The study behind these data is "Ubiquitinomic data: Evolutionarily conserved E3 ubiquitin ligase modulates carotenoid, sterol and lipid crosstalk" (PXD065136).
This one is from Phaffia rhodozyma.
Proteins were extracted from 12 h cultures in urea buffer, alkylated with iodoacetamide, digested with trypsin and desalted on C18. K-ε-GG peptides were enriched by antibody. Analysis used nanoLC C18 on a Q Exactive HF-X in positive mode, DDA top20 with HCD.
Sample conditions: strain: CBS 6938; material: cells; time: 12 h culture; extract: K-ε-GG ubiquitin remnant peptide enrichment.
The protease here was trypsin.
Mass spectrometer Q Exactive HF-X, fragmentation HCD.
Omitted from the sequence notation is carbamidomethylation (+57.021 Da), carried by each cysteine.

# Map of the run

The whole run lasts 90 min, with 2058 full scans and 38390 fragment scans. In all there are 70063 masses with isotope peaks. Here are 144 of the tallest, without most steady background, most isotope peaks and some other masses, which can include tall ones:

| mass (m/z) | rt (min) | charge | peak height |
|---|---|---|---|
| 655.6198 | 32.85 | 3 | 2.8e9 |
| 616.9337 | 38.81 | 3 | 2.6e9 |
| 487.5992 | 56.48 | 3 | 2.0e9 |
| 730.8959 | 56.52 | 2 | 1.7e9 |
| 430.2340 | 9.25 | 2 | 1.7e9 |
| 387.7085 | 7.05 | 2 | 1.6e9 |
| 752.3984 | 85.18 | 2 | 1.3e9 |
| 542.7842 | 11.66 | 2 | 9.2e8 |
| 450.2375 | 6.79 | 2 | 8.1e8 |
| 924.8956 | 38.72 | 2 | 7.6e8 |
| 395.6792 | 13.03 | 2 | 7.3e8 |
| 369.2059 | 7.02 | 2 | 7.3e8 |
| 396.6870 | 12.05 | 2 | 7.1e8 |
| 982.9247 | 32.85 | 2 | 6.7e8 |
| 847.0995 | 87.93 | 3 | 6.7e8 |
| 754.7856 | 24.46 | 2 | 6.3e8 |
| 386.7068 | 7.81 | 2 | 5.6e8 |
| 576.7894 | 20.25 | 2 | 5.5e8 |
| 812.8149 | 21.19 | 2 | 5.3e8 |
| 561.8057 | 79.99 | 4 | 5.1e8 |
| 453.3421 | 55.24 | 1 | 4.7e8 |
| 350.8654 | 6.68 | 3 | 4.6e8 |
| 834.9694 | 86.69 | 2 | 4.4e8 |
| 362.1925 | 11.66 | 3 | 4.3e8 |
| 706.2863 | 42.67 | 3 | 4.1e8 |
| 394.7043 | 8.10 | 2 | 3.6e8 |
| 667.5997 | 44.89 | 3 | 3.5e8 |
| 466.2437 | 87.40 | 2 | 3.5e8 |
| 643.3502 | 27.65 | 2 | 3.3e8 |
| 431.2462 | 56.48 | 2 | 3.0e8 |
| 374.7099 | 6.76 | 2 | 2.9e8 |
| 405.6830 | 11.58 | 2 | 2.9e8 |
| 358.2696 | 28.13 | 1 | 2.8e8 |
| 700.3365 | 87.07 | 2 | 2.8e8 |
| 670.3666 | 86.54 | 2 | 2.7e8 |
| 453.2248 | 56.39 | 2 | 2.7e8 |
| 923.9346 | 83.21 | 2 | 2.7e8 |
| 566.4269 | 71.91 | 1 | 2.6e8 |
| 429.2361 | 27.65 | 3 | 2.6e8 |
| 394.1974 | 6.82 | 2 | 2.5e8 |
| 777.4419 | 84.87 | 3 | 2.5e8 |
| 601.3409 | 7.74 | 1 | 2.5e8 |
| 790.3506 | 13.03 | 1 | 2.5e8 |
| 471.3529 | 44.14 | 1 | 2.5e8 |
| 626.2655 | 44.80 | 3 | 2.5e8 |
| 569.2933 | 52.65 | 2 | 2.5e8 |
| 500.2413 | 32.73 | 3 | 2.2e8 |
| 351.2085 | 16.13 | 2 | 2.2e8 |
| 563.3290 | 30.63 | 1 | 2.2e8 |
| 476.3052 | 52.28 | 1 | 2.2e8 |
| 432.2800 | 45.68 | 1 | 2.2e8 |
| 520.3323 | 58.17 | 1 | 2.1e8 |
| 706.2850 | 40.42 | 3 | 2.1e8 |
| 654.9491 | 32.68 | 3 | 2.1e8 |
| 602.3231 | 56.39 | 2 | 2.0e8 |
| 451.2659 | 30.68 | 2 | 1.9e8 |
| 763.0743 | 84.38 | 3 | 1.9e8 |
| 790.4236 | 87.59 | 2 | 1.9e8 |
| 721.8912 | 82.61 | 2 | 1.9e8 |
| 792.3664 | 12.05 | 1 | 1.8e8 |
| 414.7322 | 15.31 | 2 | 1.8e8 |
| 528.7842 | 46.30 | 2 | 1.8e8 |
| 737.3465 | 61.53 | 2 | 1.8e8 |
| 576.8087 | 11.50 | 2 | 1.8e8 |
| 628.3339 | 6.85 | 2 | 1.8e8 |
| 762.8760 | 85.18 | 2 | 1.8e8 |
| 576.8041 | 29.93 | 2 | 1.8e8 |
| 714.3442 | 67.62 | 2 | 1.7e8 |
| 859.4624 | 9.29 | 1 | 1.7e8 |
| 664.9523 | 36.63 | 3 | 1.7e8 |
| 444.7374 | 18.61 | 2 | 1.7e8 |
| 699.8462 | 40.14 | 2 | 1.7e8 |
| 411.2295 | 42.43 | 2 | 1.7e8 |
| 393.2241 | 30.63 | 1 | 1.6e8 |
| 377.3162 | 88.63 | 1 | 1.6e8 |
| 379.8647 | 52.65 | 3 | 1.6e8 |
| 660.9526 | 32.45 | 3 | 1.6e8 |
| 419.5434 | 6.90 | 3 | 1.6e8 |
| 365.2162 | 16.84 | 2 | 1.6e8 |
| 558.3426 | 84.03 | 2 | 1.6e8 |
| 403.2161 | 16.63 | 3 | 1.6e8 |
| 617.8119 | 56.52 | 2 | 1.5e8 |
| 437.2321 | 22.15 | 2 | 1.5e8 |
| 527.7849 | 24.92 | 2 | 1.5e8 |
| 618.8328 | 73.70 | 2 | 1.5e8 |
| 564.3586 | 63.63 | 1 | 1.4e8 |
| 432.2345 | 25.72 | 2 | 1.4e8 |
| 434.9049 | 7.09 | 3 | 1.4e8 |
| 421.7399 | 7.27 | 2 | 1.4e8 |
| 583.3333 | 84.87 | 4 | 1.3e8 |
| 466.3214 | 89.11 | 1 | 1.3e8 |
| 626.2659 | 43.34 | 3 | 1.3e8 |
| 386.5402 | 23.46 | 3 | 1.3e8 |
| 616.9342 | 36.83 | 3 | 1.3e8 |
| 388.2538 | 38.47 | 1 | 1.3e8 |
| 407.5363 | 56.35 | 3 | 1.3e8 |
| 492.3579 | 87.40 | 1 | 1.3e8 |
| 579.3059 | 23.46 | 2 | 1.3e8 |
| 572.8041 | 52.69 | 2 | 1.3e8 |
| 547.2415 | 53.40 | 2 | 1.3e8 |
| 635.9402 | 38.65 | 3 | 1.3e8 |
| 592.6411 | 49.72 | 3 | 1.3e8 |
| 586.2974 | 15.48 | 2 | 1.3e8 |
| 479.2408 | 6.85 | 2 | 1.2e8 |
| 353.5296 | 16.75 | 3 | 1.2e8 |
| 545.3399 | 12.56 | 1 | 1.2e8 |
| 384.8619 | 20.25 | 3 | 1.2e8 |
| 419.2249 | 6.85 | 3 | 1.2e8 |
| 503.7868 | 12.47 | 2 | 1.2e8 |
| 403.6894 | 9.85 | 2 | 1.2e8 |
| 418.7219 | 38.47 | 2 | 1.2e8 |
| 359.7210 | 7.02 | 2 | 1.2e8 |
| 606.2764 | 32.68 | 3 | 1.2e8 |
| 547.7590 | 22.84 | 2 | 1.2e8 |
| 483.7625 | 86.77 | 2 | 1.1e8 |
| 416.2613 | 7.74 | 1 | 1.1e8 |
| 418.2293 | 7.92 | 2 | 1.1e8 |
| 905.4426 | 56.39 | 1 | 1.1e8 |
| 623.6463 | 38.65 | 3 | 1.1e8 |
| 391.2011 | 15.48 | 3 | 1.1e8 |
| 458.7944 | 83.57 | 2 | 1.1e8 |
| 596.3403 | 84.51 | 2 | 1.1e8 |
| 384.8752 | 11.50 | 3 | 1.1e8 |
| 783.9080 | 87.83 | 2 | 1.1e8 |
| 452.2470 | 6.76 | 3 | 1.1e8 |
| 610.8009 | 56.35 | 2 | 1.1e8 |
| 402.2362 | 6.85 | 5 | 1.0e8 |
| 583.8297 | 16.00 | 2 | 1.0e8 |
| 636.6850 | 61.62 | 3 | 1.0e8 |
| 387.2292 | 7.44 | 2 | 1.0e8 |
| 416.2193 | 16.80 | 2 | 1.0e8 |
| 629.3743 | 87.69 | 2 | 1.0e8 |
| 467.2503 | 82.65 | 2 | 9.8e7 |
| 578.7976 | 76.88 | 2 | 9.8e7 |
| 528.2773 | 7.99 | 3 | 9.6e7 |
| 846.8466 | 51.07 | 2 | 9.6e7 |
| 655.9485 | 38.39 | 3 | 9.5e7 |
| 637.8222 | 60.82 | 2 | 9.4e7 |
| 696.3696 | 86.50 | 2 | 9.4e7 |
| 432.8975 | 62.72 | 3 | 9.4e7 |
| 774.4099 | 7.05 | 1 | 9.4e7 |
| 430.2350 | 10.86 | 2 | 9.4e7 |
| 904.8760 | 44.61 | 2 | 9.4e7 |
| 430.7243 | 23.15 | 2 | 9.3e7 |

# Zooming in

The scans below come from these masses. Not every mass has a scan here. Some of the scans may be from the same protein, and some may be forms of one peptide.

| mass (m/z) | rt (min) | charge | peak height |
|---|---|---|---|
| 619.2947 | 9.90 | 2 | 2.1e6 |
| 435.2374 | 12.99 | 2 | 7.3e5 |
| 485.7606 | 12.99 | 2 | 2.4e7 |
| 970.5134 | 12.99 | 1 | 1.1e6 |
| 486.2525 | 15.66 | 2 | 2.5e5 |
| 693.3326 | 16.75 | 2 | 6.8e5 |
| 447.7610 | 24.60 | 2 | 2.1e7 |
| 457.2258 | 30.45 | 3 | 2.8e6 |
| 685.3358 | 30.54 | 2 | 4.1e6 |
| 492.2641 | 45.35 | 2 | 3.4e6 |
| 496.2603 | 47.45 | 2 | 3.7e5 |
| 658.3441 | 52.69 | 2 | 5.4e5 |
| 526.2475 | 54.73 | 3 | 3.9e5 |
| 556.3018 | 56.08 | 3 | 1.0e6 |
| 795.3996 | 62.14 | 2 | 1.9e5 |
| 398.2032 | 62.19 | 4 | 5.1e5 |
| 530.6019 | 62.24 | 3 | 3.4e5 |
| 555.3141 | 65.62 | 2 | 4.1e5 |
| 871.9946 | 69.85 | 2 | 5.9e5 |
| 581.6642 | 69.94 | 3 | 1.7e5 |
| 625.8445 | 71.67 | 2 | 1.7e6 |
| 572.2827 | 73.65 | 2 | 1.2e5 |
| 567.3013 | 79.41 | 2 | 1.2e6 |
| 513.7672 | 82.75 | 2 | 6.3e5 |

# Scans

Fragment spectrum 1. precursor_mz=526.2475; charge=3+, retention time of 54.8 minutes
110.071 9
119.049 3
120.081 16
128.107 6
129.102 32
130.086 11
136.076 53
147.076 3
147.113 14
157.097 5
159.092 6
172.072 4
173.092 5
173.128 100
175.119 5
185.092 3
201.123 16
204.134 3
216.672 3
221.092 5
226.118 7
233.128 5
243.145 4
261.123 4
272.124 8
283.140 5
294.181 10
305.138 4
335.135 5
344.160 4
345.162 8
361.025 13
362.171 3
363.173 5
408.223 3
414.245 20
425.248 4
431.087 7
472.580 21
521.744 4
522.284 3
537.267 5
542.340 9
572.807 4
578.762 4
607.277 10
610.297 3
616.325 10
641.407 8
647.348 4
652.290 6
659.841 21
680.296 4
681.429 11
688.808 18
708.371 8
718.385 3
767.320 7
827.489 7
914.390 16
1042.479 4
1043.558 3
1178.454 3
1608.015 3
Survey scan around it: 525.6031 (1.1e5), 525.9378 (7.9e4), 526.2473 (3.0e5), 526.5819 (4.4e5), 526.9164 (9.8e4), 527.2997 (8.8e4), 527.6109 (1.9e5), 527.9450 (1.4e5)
What it could be:
#1 SIYGNKFDDENFK | very high
Assigned peaks: 147.113: y1 | 294.181: y2 | 408.223: y3 | 537.267: y4 | 652.290: y5 | 767.320: y6 | 914.390: y7 | 1042.479: y8 | 521.744: y8(2+) | 578.762: y9(2+) | 607.277: y10(2+) | 688.808: y11(2+) | 201.123: b2 | 129.102: y1-H2O | 130.086: y1-NH3 | 680.296: y11-NH3(2+) | 173.128: a2 | 172.072: internal GN | 221.092: internal YG | 243.145: internal NK | 335.135: internal YGN | 120.081: immonium F | 136.076: immonium Y

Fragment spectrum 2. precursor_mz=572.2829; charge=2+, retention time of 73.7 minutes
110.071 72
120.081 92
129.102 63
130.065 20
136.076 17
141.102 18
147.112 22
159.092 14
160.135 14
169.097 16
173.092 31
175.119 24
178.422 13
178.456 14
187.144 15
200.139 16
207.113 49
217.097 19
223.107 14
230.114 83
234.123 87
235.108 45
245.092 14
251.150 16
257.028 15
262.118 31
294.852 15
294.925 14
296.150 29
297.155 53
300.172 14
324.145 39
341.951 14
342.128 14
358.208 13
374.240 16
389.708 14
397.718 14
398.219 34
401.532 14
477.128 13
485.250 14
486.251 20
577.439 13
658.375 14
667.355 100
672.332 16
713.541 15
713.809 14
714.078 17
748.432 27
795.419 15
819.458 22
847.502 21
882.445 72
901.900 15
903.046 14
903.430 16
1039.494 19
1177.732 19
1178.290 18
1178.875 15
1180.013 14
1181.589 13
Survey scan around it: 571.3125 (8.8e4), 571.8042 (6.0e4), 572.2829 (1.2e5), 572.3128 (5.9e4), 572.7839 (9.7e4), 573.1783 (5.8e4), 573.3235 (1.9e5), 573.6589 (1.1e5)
What it could be:
#1 NFSQPFFTR | moderate
Assigned peaks: 175.119: y1 | 667.355: y5 | 795.419: y6 | 882.445: y7 | 262.118: b2 | 245.092: b2-NH3 | 234.123: a2 | 120.081: immonium F

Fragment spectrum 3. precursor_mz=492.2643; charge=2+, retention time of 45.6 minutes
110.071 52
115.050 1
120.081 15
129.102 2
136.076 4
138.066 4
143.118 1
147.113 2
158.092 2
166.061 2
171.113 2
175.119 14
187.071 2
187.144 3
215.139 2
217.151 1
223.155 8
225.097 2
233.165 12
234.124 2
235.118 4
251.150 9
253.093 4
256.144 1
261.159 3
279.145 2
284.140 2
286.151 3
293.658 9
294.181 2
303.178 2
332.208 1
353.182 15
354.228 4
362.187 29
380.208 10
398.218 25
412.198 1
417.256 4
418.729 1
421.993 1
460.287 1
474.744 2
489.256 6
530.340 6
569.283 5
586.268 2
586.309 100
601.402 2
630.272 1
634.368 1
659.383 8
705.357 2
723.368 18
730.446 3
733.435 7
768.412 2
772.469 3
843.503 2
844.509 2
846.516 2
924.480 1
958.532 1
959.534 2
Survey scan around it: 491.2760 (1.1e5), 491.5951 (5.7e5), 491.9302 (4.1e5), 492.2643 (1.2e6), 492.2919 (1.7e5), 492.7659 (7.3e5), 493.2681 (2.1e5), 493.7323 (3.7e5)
What it could be:
#1 FLHPWQR | very high
Assigned peaks: 175.119: y1 | 303.178: y2 | 489.256: y3 | 586.309: y4 | 293.658: y4(2+) | 723.368: y5 | 362.187: y5(2+) | 418.729: y6(2+) | 261.159: b2 | 398.218: b3 | 158.092: y1-NH3 | 286.151: y2-NH3 | 569.283: y4-NH3 | 380.208: b3-H2O | 233.165: a2 | 223.155: internal LH-CO | 235.118: internal HP | 251.150: internal LH | 256.144: internal PW-CO | 284.140: internal PW | 412.198: internal PWQ | 110.071: immonium H | 120.081: immonium F

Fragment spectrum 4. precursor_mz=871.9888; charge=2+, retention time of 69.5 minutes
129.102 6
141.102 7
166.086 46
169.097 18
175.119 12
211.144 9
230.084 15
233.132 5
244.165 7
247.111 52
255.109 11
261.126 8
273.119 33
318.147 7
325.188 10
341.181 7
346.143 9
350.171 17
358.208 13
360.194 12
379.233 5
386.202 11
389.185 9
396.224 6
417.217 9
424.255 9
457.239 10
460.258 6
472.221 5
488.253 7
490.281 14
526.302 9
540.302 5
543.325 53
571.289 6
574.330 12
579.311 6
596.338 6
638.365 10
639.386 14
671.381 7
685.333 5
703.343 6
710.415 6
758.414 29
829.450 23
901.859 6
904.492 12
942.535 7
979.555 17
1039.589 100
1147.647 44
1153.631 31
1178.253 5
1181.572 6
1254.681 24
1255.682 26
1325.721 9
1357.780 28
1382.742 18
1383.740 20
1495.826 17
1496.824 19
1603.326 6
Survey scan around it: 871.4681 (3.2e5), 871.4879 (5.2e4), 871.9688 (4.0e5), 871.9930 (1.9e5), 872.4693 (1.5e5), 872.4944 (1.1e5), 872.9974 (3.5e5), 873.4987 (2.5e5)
What it could be:
#1 GTNLPLPAPTAAPVAQPK | high
Assigned peaks: 244.165: y2 | 639.386: y6 | 710.415: y7 | 979.555: y10 | 490.281: y10(2+) | 1147.647: y12 | 574.330: y12(2+) | 1357.780: y14 | 273.119: b3 | 386.202: b4 | 596.338: b6 | 129.102: y1-H2O | 255.109: b3-H2O | 579.311: b6-NH3 | 358.208: a4 | 325.188: internal NLP | 341.181: internal APTA | 379.233: internal PLPA | 396.224: internal PVAQ
Probable co-eluting peptide: VM(ox)LGATNPLASQPGTIR [z=2] - 175.119: y1 | 247.111: b2 | 360.194: b3 | 417.217: b4 | 488.253: b5 | 543.325: y5 | 671.381: y6 | 703.343: b7 | 758.414: y7 | 829.450: y8 | 942.535: y9 | 1039.589: y10 | 1153.631: y11 | 1254.681: y12 | 1325.721: y13 | 1382.742: y14 | 1495.826: y15

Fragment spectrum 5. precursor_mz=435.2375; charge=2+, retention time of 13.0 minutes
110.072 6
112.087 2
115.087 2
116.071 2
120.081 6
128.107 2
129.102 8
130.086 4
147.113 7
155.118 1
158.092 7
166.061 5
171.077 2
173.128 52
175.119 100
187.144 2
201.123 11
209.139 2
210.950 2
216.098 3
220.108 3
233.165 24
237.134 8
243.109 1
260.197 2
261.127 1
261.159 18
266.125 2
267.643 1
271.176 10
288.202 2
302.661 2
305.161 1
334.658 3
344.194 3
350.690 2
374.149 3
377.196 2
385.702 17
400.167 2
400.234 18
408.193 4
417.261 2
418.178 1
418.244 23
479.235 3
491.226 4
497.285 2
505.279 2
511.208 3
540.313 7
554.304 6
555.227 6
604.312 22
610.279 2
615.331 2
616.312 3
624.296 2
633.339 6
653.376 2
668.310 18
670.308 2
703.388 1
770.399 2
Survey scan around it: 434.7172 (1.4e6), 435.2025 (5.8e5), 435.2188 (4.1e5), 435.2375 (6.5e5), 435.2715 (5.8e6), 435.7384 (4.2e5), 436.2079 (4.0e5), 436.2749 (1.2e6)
What it could be:
#1 VHQNMLK | high
Assigned peaks: 147.113: y1 | 260.197: y2 | 505.279: y4 | 633.339: y5 | 770.399: y6 | 385.702: y6(2+) | 237.134: b2 | 479.235: b4 | 610.279: b5 | 129.102: y1-H2O | 130.086: y1-NH3 | 616.312: y5-NH3 | 209.139: a2 | 110.072: immonium H

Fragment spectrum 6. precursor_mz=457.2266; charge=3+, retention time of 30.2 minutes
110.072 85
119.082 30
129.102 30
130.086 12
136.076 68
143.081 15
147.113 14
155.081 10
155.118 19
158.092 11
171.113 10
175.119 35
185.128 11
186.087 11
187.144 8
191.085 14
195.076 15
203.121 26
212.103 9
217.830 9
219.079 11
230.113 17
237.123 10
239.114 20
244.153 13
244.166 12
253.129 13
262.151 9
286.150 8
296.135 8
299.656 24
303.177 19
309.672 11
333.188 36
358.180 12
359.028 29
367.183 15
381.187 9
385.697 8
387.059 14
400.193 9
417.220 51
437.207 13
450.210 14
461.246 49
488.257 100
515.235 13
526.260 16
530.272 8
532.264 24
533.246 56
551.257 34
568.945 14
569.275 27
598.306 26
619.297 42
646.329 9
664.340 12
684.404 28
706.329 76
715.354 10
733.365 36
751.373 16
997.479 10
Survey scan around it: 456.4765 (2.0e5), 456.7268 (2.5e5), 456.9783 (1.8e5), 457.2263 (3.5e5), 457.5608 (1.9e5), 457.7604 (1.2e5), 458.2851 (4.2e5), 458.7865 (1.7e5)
What it could be:
#1 HTGPGTLSMANAGR | very high
Assigned peaks: 175.119: y1 | 303.177: y3 | 417.220: y4 | 488.257: y5 | 619.297: y6 | 706.329: y7 | 239.114: b2 | 296.135: b3 | 450.210: b5 | 551.257: b6 | 664.340: b7 | 751.373: b8 | 158.092: y1-NH3 | 286.150: y3-NH3 | 400.193: y4-NH3 | 533.246: b6-H2O | 646.329: b7-H2O | 733.365: b8-H2O | 367.183: b8-H2O(2+) | 155.081: internal GP | 186.087: internal AN | 191.085: internal SM-CO | 212.103: internal GPG | 219.079: internal SM | 110.072: immonium H

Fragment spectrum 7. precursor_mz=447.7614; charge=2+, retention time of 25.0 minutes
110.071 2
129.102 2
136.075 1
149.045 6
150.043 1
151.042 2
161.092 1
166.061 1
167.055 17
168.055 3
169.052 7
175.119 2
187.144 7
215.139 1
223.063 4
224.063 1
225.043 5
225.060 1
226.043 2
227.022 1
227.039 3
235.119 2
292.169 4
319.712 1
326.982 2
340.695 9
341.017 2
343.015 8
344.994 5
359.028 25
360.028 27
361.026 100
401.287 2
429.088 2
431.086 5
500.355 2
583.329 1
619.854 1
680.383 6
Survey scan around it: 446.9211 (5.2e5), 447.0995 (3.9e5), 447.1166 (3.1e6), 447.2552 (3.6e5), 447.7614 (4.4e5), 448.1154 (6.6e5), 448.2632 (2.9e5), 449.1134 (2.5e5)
What it could be:
#1 TLPHALSR | very low
Assigned peaks: 175.119: y1 | 583.329: y5 | 292.169: y5(2+) | 680.383: y6 | 340.695: y6(2+) | 215.139: b2 | 187.144: a2 | 110.071: immonium H

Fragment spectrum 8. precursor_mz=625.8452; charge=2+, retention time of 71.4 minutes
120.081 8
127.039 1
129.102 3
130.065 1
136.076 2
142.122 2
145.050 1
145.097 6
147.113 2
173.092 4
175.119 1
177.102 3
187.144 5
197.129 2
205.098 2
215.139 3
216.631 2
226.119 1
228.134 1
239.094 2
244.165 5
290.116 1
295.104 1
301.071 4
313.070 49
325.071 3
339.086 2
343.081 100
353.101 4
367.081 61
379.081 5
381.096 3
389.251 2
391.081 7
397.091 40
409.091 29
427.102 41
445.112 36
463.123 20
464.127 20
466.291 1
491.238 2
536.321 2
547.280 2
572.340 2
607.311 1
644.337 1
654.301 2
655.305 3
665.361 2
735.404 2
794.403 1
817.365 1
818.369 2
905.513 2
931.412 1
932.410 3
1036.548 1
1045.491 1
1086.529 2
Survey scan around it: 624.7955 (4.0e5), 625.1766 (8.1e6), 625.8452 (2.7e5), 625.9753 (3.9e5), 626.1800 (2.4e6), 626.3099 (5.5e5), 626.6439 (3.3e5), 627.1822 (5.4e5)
What it could be:
#1 ITMGLYGATVPK | high
Assigned peaks: 147.113: y1 | 244.165: y2 | 572.340: y6 | 735.404: y7 | 905.513: y9 | 1036.548: y10 | 215.139: b2 | 129.102: y1-H2O | 197.129: b2-H2O | 187.144: a2 | 136.076: immonium Y

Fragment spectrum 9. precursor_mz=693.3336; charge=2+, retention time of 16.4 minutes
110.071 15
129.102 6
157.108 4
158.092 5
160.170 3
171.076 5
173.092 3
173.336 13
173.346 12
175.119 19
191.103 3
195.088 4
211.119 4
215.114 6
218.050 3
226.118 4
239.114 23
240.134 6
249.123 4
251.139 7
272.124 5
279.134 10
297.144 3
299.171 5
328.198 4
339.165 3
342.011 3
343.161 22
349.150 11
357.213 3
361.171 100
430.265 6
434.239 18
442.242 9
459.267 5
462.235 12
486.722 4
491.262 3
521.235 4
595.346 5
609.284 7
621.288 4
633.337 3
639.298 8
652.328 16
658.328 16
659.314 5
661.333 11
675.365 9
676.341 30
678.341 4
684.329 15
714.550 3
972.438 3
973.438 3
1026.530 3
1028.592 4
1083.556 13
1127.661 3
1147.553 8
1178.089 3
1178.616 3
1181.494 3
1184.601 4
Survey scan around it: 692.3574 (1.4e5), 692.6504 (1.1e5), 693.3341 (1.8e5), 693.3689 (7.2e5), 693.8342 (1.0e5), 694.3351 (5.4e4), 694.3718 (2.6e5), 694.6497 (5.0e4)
What it could be:
#1 HTGPGTLSM(ox)ANAGR | low
Assigned peaks: 175.119: y1 | 1147.553: y12 | 239.114: b2 | 157.108: y1-H2O | 158.092: y1-NH3 | 215.114: y2-NH3 | 658.328: y7-CH4SO | 1026.530: y11-CH4SO | 1083.556: y12-CH4SO | 1184.601: y13-CH4SO | 211.119: a2 | 661.333: precursor-CH4SO(2+) | 684.329: precursor-H2O(2+) | 110.071: immonium H

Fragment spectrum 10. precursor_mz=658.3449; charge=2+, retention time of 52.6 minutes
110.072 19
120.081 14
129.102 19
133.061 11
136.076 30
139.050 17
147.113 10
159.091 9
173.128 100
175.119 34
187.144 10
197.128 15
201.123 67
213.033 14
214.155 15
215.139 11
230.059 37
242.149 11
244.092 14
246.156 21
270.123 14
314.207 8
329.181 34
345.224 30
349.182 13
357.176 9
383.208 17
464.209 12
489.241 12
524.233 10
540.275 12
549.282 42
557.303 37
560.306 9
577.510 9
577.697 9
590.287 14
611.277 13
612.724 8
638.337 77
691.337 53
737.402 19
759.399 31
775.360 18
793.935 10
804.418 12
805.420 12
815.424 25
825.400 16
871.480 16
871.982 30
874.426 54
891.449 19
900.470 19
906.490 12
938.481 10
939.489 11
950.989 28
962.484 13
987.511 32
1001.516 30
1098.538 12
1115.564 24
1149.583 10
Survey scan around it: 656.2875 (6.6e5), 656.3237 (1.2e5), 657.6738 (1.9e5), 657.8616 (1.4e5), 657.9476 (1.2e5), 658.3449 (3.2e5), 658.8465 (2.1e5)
What it could be: no reliable match

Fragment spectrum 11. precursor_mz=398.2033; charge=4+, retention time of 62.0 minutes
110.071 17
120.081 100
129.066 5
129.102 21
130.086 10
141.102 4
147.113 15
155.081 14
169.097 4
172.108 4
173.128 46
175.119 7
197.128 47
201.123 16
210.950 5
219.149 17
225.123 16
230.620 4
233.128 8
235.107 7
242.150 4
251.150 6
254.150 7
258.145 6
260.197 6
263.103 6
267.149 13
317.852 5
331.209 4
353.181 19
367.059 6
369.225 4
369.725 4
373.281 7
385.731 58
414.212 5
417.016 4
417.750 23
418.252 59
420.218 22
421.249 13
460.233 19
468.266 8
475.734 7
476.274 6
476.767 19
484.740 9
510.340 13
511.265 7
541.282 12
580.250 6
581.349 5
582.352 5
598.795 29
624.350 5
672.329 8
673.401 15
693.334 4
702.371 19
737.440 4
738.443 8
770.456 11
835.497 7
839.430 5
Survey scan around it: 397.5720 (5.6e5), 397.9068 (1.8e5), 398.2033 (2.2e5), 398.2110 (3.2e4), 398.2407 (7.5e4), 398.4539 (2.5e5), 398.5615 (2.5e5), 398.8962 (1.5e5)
What it could be:
#1 VFFDIEHGGKPMGR | very high
Assigned peaks: 175.119: y1 | 460.233: y4 | 230.620: y4(2+) | 702.371: y7 | 839.430: y8 | 420.218: y8(2+) | 484.740: y9(2+) | 541.282: y10(2+) | 598.795: y11(2+) | 672.329: y12(2+) | 475.734: y9-H2O(2+) | 219.149: a2 | 110.071: immonium H | 120.081: immonium F

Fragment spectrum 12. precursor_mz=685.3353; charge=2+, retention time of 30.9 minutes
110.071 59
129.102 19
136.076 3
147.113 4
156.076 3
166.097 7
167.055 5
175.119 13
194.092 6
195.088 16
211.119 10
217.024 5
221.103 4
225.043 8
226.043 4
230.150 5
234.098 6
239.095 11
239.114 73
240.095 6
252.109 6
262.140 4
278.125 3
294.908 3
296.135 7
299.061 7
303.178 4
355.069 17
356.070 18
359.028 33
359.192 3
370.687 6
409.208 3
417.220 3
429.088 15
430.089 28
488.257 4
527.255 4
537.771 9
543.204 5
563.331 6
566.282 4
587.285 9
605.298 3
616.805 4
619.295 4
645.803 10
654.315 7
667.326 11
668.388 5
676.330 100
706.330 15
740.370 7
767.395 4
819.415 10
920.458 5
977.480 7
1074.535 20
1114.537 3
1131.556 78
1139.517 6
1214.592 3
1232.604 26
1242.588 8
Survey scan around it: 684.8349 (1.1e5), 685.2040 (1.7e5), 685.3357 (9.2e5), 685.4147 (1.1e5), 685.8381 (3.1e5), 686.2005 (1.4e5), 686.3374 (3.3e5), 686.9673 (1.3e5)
Same neutral mass as scan 6, in a different charge state. The peaks in common include scan 6's b2, b3, y1, y3, y4, y5, y6 and y7.
What it could be:
#1 HTGPGTLSMANAGR | very high
Assigned peaks: 175.119: y1 | 303.178: y3 | 417.220: y4 | 488.257: y5 | 619.295: y6 | 706.330: y7 | 819.415: y8 | 920.458: y9 | 977.480: y10 | 1074.535: y11 | 537.771: y11(2+) | 1131.556: y12 | 566.282: y12(2+) | 1232.604: y13 | 616.805: y13(2+) | 239.114: b2 | 296.135: b3 | 1114.537: y12-NH3 | 1214.592: y13-H2O | 221.103: b2-H2O | 278.125: b3-H2O | 211.119: a2 | 676.330: precursor-H2O(2+) | 359.192: internal GTLS | 587.285: internal PGTLSM | 110.071: immonium H

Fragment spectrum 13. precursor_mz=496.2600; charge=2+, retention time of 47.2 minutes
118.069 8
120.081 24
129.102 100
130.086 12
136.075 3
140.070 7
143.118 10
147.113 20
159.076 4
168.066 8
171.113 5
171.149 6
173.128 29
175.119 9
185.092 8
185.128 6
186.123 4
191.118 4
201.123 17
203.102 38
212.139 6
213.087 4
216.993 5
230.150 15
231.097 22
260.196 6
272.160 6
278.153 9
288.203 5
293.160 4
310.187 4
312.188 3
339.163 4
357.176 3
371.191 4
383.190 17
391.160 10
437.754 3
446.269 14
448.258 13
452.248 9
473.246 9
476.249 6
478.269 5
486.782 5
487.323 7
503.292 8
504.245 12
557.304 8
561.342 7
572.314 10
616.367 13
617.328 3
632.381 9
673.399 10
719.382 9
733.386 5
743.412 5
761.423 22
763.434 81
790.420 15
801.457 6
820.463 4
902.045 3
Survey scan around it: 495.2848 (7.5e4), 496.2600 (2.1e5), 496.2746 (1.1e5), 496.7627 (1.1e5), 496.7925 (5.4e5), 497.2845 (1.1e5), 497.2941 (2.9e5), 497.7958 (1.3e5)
What it could be:
#1 TEEAIGLMK | very high
Assigned peaks: 147.113: y1 | 278.153: y2 | 448.258: y4 | 561.342: y5 | 632.381: y6 | 761.423: y7 | 231.097: b2 | 129.102: y1-H2O | 130.086: y1-NH3 | 743.412: y7-H2O | 213.087: b2-H2O | 203.102: a2 | 371.191: internal EAIG
Probable co-eluting peptide: TKFENLLK [z=2] - 230.150: b2 | 260.196: y2 | 487.323: y4 | 616.367: y5 | 733.386: b6 | 763.434: y6

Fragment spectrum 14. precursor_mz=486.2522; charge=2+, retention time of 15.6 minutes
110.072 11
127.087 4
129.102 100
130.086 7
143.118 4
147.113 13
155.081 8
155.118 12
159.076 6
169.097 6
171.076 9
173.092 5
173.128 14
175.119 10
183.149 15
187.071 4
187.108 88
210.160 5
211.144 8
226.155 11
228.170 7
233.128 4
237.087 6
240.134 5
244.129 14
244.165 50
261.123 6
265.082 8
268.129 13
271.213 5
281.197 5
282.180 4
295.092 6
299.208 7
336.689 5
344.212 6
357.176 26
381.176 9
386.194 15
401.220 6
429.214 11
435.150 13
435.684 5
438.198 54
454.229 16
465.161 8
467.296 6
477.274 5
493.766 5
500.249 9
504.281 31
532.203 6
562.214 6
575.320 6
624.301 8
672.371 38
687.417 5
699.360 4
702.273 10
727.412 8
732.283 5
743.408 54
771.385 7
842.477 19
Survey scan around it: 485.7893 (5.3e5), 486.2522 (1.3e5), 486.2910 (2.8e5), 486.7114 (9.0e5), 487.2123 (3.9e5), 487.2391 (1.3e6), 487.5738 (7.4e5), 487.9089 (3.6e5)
What it could be: no peptide assigned

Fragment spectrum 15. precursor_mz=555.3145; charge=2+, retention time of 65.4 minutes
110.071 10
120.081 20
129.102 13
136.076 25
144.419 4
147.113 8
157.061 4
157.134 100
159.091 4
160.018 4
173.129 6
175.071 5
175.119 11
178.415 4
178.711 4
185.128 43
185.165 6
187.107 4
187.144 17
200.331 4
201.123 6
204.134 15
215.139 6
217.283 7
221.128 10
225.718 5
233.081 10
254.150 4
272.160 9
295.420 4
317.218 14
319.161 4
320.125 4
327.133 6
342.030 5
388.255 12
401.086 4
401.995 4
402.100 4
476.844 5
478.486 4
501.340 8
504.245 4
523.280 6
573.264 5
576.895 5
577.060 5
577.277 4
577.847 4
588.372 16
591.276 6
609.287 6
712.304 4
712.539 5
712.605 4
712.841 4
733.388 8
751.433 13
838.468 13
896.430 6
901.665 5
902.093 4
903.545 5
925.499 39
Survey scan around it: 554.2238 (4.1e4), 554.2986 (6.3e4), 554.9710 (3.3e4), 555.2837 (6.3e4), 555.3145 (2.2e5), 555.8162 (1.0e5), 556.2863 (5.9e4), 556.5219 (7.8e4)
What it could be:
#1 ALSSYSLALGK | very high
Assigned peaks: 147.113: y1 | 204.134: y2 | 317.218: y3 | 388.255: y4 | 501.340: y5 | 588.372: y6 | 751.433: y7 | 838.468: y8 | 925.499: y9 | 185.128: b2 | 272.160: b3 | 609.287: b6 | 129.102: y1-H2O | 187.107: y2-NH3 | 254.150: b3-H2O | 504.245: b5-H2O | 591.276: b6-H2O | 157.134: a2 | 157.061: internal SS-H2O | 173.129: internal LS-CO | 175.071: internal SS | 201.123: internal LS | 136.076: immonium Y

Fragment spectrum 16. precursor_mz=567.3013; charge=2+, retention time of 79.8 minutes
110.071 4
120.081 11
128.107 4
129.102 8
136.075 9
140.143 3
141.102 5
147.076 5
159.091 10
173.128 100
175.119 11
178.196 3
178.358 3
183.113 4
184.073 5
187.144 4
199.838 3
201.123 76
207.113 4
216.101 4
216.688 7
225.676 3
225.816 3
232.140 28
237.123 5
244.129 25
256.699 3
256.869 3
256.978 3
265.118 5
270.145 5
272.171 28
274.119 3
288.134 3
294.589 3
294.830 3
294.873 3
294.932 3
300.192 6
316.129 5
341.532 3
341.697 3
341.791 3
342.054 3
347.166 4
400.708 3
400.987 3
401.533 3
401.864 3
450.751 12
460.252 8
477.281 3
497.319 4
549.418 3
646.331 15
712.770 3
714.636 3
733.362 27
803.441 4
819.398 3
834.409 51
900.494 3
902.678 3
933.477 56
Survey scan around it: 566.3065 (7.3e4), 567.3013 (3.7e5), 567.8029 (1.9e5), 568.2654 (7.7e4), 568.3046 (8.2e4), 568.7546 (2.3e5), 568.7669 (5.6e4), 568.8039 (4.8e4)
What it could be:
#1 TVVTSWLDGR | very high
Assigned peaks: 175.119: y1 | 232.140: y2 | 347.166: y3 | 460.252: y4 | 646.331: y5 | 733.362: y6 | 834.409: y7 | 933.477: y8 | 201.123: b2 | 300.192: b3 | 183.113: b2-H2O | 173.128: a2 | 274.119: internal SW | 159.091: immonium W

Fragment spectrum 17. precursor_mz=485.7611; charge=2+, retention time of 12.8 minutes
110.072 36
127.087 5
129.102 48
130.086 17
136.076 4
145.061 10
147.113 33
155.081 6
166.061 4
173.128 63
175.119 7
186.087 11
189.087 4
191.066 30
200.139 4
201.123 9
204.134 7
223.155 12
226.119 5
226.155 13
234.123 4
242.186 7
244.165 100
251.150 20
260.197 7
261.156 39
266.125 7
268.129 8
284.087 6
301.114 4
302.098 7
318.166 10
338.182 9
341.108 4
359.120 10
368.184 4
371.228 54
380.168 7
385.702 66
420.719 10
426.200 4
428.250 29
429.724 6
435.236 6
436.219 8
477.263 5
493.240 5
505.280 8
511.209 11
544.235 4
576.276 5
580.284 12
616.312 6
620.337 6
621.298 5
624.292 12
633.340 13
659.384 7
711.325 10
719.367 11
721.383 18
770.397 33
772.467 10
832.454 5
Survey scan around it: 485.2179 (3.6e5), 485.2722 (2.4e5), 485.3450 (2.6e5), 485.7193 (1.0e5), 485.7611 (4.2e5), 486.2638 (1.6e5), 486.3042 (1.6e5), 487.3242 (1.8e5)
Relative to scan 5, the neutral mass is about 101.05 Da heavier. The two peak together, so the shorter may have broken off the longer in the ion source. The peaks in common include that scan's y1, y2, y4, y5, y6 and y6(2+). Shifted by that mass: scan 5's b2 to 338.182 (b3 here), b4 to 580.284 (b5 here), b5 to 711.325 (b6 here).
What it could be:
#1 TVHQNMLK | very high
Assigned peaks: 147.113: y1 | 260.197: y2 | 505.280: y4 | 633.340: y5 | 770.397: y6 | 385.702: y6(2+) | 435.236: y7(2+) | 201.123: b2 | 338.182: b3 | 580.284: b5 | 711.325: b6 | 129.102: y1-H2O | 130.086: y1-NH3 | 242.186: y2-H2O | 616.312: y5-NH3 | 173.128: a2 | 380.168: internal HQN | 511.209: internal HQNM | 110.072: immonium H

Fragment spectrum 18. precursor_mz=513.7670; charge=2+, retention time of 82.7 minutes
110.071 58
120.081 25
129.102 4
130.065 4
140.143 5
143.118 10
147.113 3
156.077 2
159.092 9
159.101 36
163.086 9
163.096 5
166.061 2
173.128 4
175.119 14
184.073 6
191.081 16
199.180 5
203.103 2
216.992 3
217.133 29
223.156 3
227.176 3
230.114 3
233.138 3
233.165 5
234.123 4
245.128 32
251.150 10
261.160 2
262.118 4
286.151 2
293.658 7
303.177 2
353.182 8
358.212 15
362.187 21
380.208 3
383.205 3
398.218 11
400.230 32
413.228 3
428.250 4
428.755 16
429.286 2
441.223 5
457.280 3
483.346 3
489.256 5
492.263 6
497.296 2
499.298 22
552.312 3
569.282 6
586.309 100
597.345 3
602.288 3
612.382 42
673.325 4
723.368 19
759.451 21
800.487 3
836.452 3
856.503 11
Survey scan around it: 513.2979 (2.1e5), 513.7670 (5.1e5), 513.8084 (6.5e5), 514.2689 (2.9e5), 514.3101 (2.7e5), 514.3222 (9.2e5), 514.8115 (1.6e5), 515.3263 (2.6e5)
Against scan 3, this peptide measures about 43.01 Da heavier. Shared peaks include that scan's y1, y2, y3, y4, y4(2+), y5 and y5(2+). Moved by the same mass: scan 3's b3 to 441.223.
What it could be:
#1 (carb)-FLHPWQR | high
Assigned peaks: 175.119: y1 | 303.177: y2 | 489.256: y3 | 586.309: y4 | 293.658: y4(2+) | 723.368: y5 | 362.187: y5(2+) | 836.452: y6 | 191.081: b1 | 441.223: b3 | 569.282: y4-NH3 | 286.151: b2-H2O | 163.086: a1 | 413.228: a3 | 223.156: internal LH-CO | 251.150: internal LH | 110.071: immonium H | 120.081: immonium F | 159.092: immonium W

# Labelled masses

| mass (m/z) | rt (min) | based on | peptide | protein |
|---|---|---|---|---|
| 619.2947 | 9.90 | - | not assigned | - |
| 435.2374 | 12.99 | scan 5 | VHQNMLK | BAR domain-containing family (A0A0F7SNC3) |
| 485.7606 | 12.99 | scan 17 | TVHQNMLK | BAR domain-containing family (A0A0F7SNC3) |
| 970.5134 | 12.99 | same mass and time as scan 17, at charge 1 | TVHQNMLK | BAR domain-containing family (A0A0F7SNC3) |
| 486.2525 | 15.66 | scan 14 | not assigned | - |
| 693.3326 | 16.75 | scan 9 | HTGPGTLSM(ox)ANAGR (uncertain) | Peptidyl-prolyl cis-trans isomerase (A0A0F7SPJ9), if the peptide is right |
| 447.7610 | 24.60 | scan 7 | TLPHALSR (only a guess) | BAR domain-containing family (A0A0F7SNC3), if the peptide is right |
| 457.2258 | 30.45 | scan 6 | HTGPGTLSMANAGR | Peptidyl-prolyl cis-trans isomerase (A0A0F7SPJ9) |
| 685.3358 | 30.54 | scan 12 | HTGPGTLSMANAGR | Peptidyl-prolyl cis-trans isomerase (A0A0F7SPJ9) |
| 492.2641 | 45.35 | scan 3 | FLHPWQR | BAR domain-containing family (A0A0F7SNC3) |
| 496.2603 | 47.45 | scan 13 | TEEAIGLMK | BAR domain-containing family (A0A0F7SNC3) |
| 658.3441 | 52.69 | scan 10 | not assigned | - |
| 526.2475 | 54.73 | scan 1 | SIYGNKFDDENFK | Peptidyl-prolyl cis-trans isomerase (A0A0F7SPJ9) |
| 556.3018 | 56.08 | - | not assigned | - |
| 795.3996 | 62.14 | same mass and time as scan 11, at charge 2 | VFFDIEHGGKPMGR | Peptidyl-prolyl cis-trans isomerase (A0A0F7SPJ9) |
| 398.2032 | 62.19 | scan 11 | VFFDIEHGGKPMGR | Peptidyl-prolyl cis-trans isomerase (A0A0F7SPJ9) |
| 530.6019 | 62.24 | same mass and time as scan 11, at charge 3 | VFFDIEHGGKPMGR | Peptidyl-prolyl cis-trans isomerase (A0A0F7SPJ9) |
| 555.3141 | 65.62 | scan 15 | ALSSYSLALGK | BAR domain-containing family (A0A0F7SNC3) |
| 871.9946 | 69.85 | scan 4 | GTNLPLPAPTAAPVAQPK | BAR domain-containing family (A0A0F7SNC3) |
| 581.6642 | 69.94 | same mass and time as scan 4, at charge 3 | GTNLPLPAPTAAPVAQPK | BAR domain-containing family (A0A0F7SNC3) |
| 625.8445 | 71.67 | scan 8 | ITMGLYGATVPK | Peptidyl-prolyl cis-trans isomerase (A0A0F7SPJ9) |
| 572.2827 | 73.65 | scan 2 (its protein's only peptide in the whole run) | NFSQPFFTR (uncertain) | Sphingolipid hydroxylase (A0A0F7SPL6), if the peptide is right (rests on one peptide) |
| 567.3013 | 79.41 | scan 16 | TVVTSWLDGR | Peptidyl-prolyl cis-trans isomerase (A0A0F7SPJ9) |
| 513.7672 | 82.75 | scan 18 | (carb)-FLHPWQR | BAR domain-containing family (A0A0F7SNC3) |

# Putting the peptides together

- Scans 1, 6, 8, 11, 12 and 16: 5 peptides of Peptidyl-prolyl cis-trans isomerase (A0A0F7SPJ9, Phaffia rhodozyma). These scans cover residues 38-63, 109-121, 124-137 and 148-157 of its 275 residues. Scan 9 may belong here too.
- Scans 3, 4, 5, 13, 15, 17 and 18: 6 peptides of BAR domain-containing family (A0A0F7SNC3, Phaffia rhodozyma). These scans cover residues 68-75, 116-133, 160-170, 186-192 and 248-256 of its 309 residues. Scan 7 may belong here too.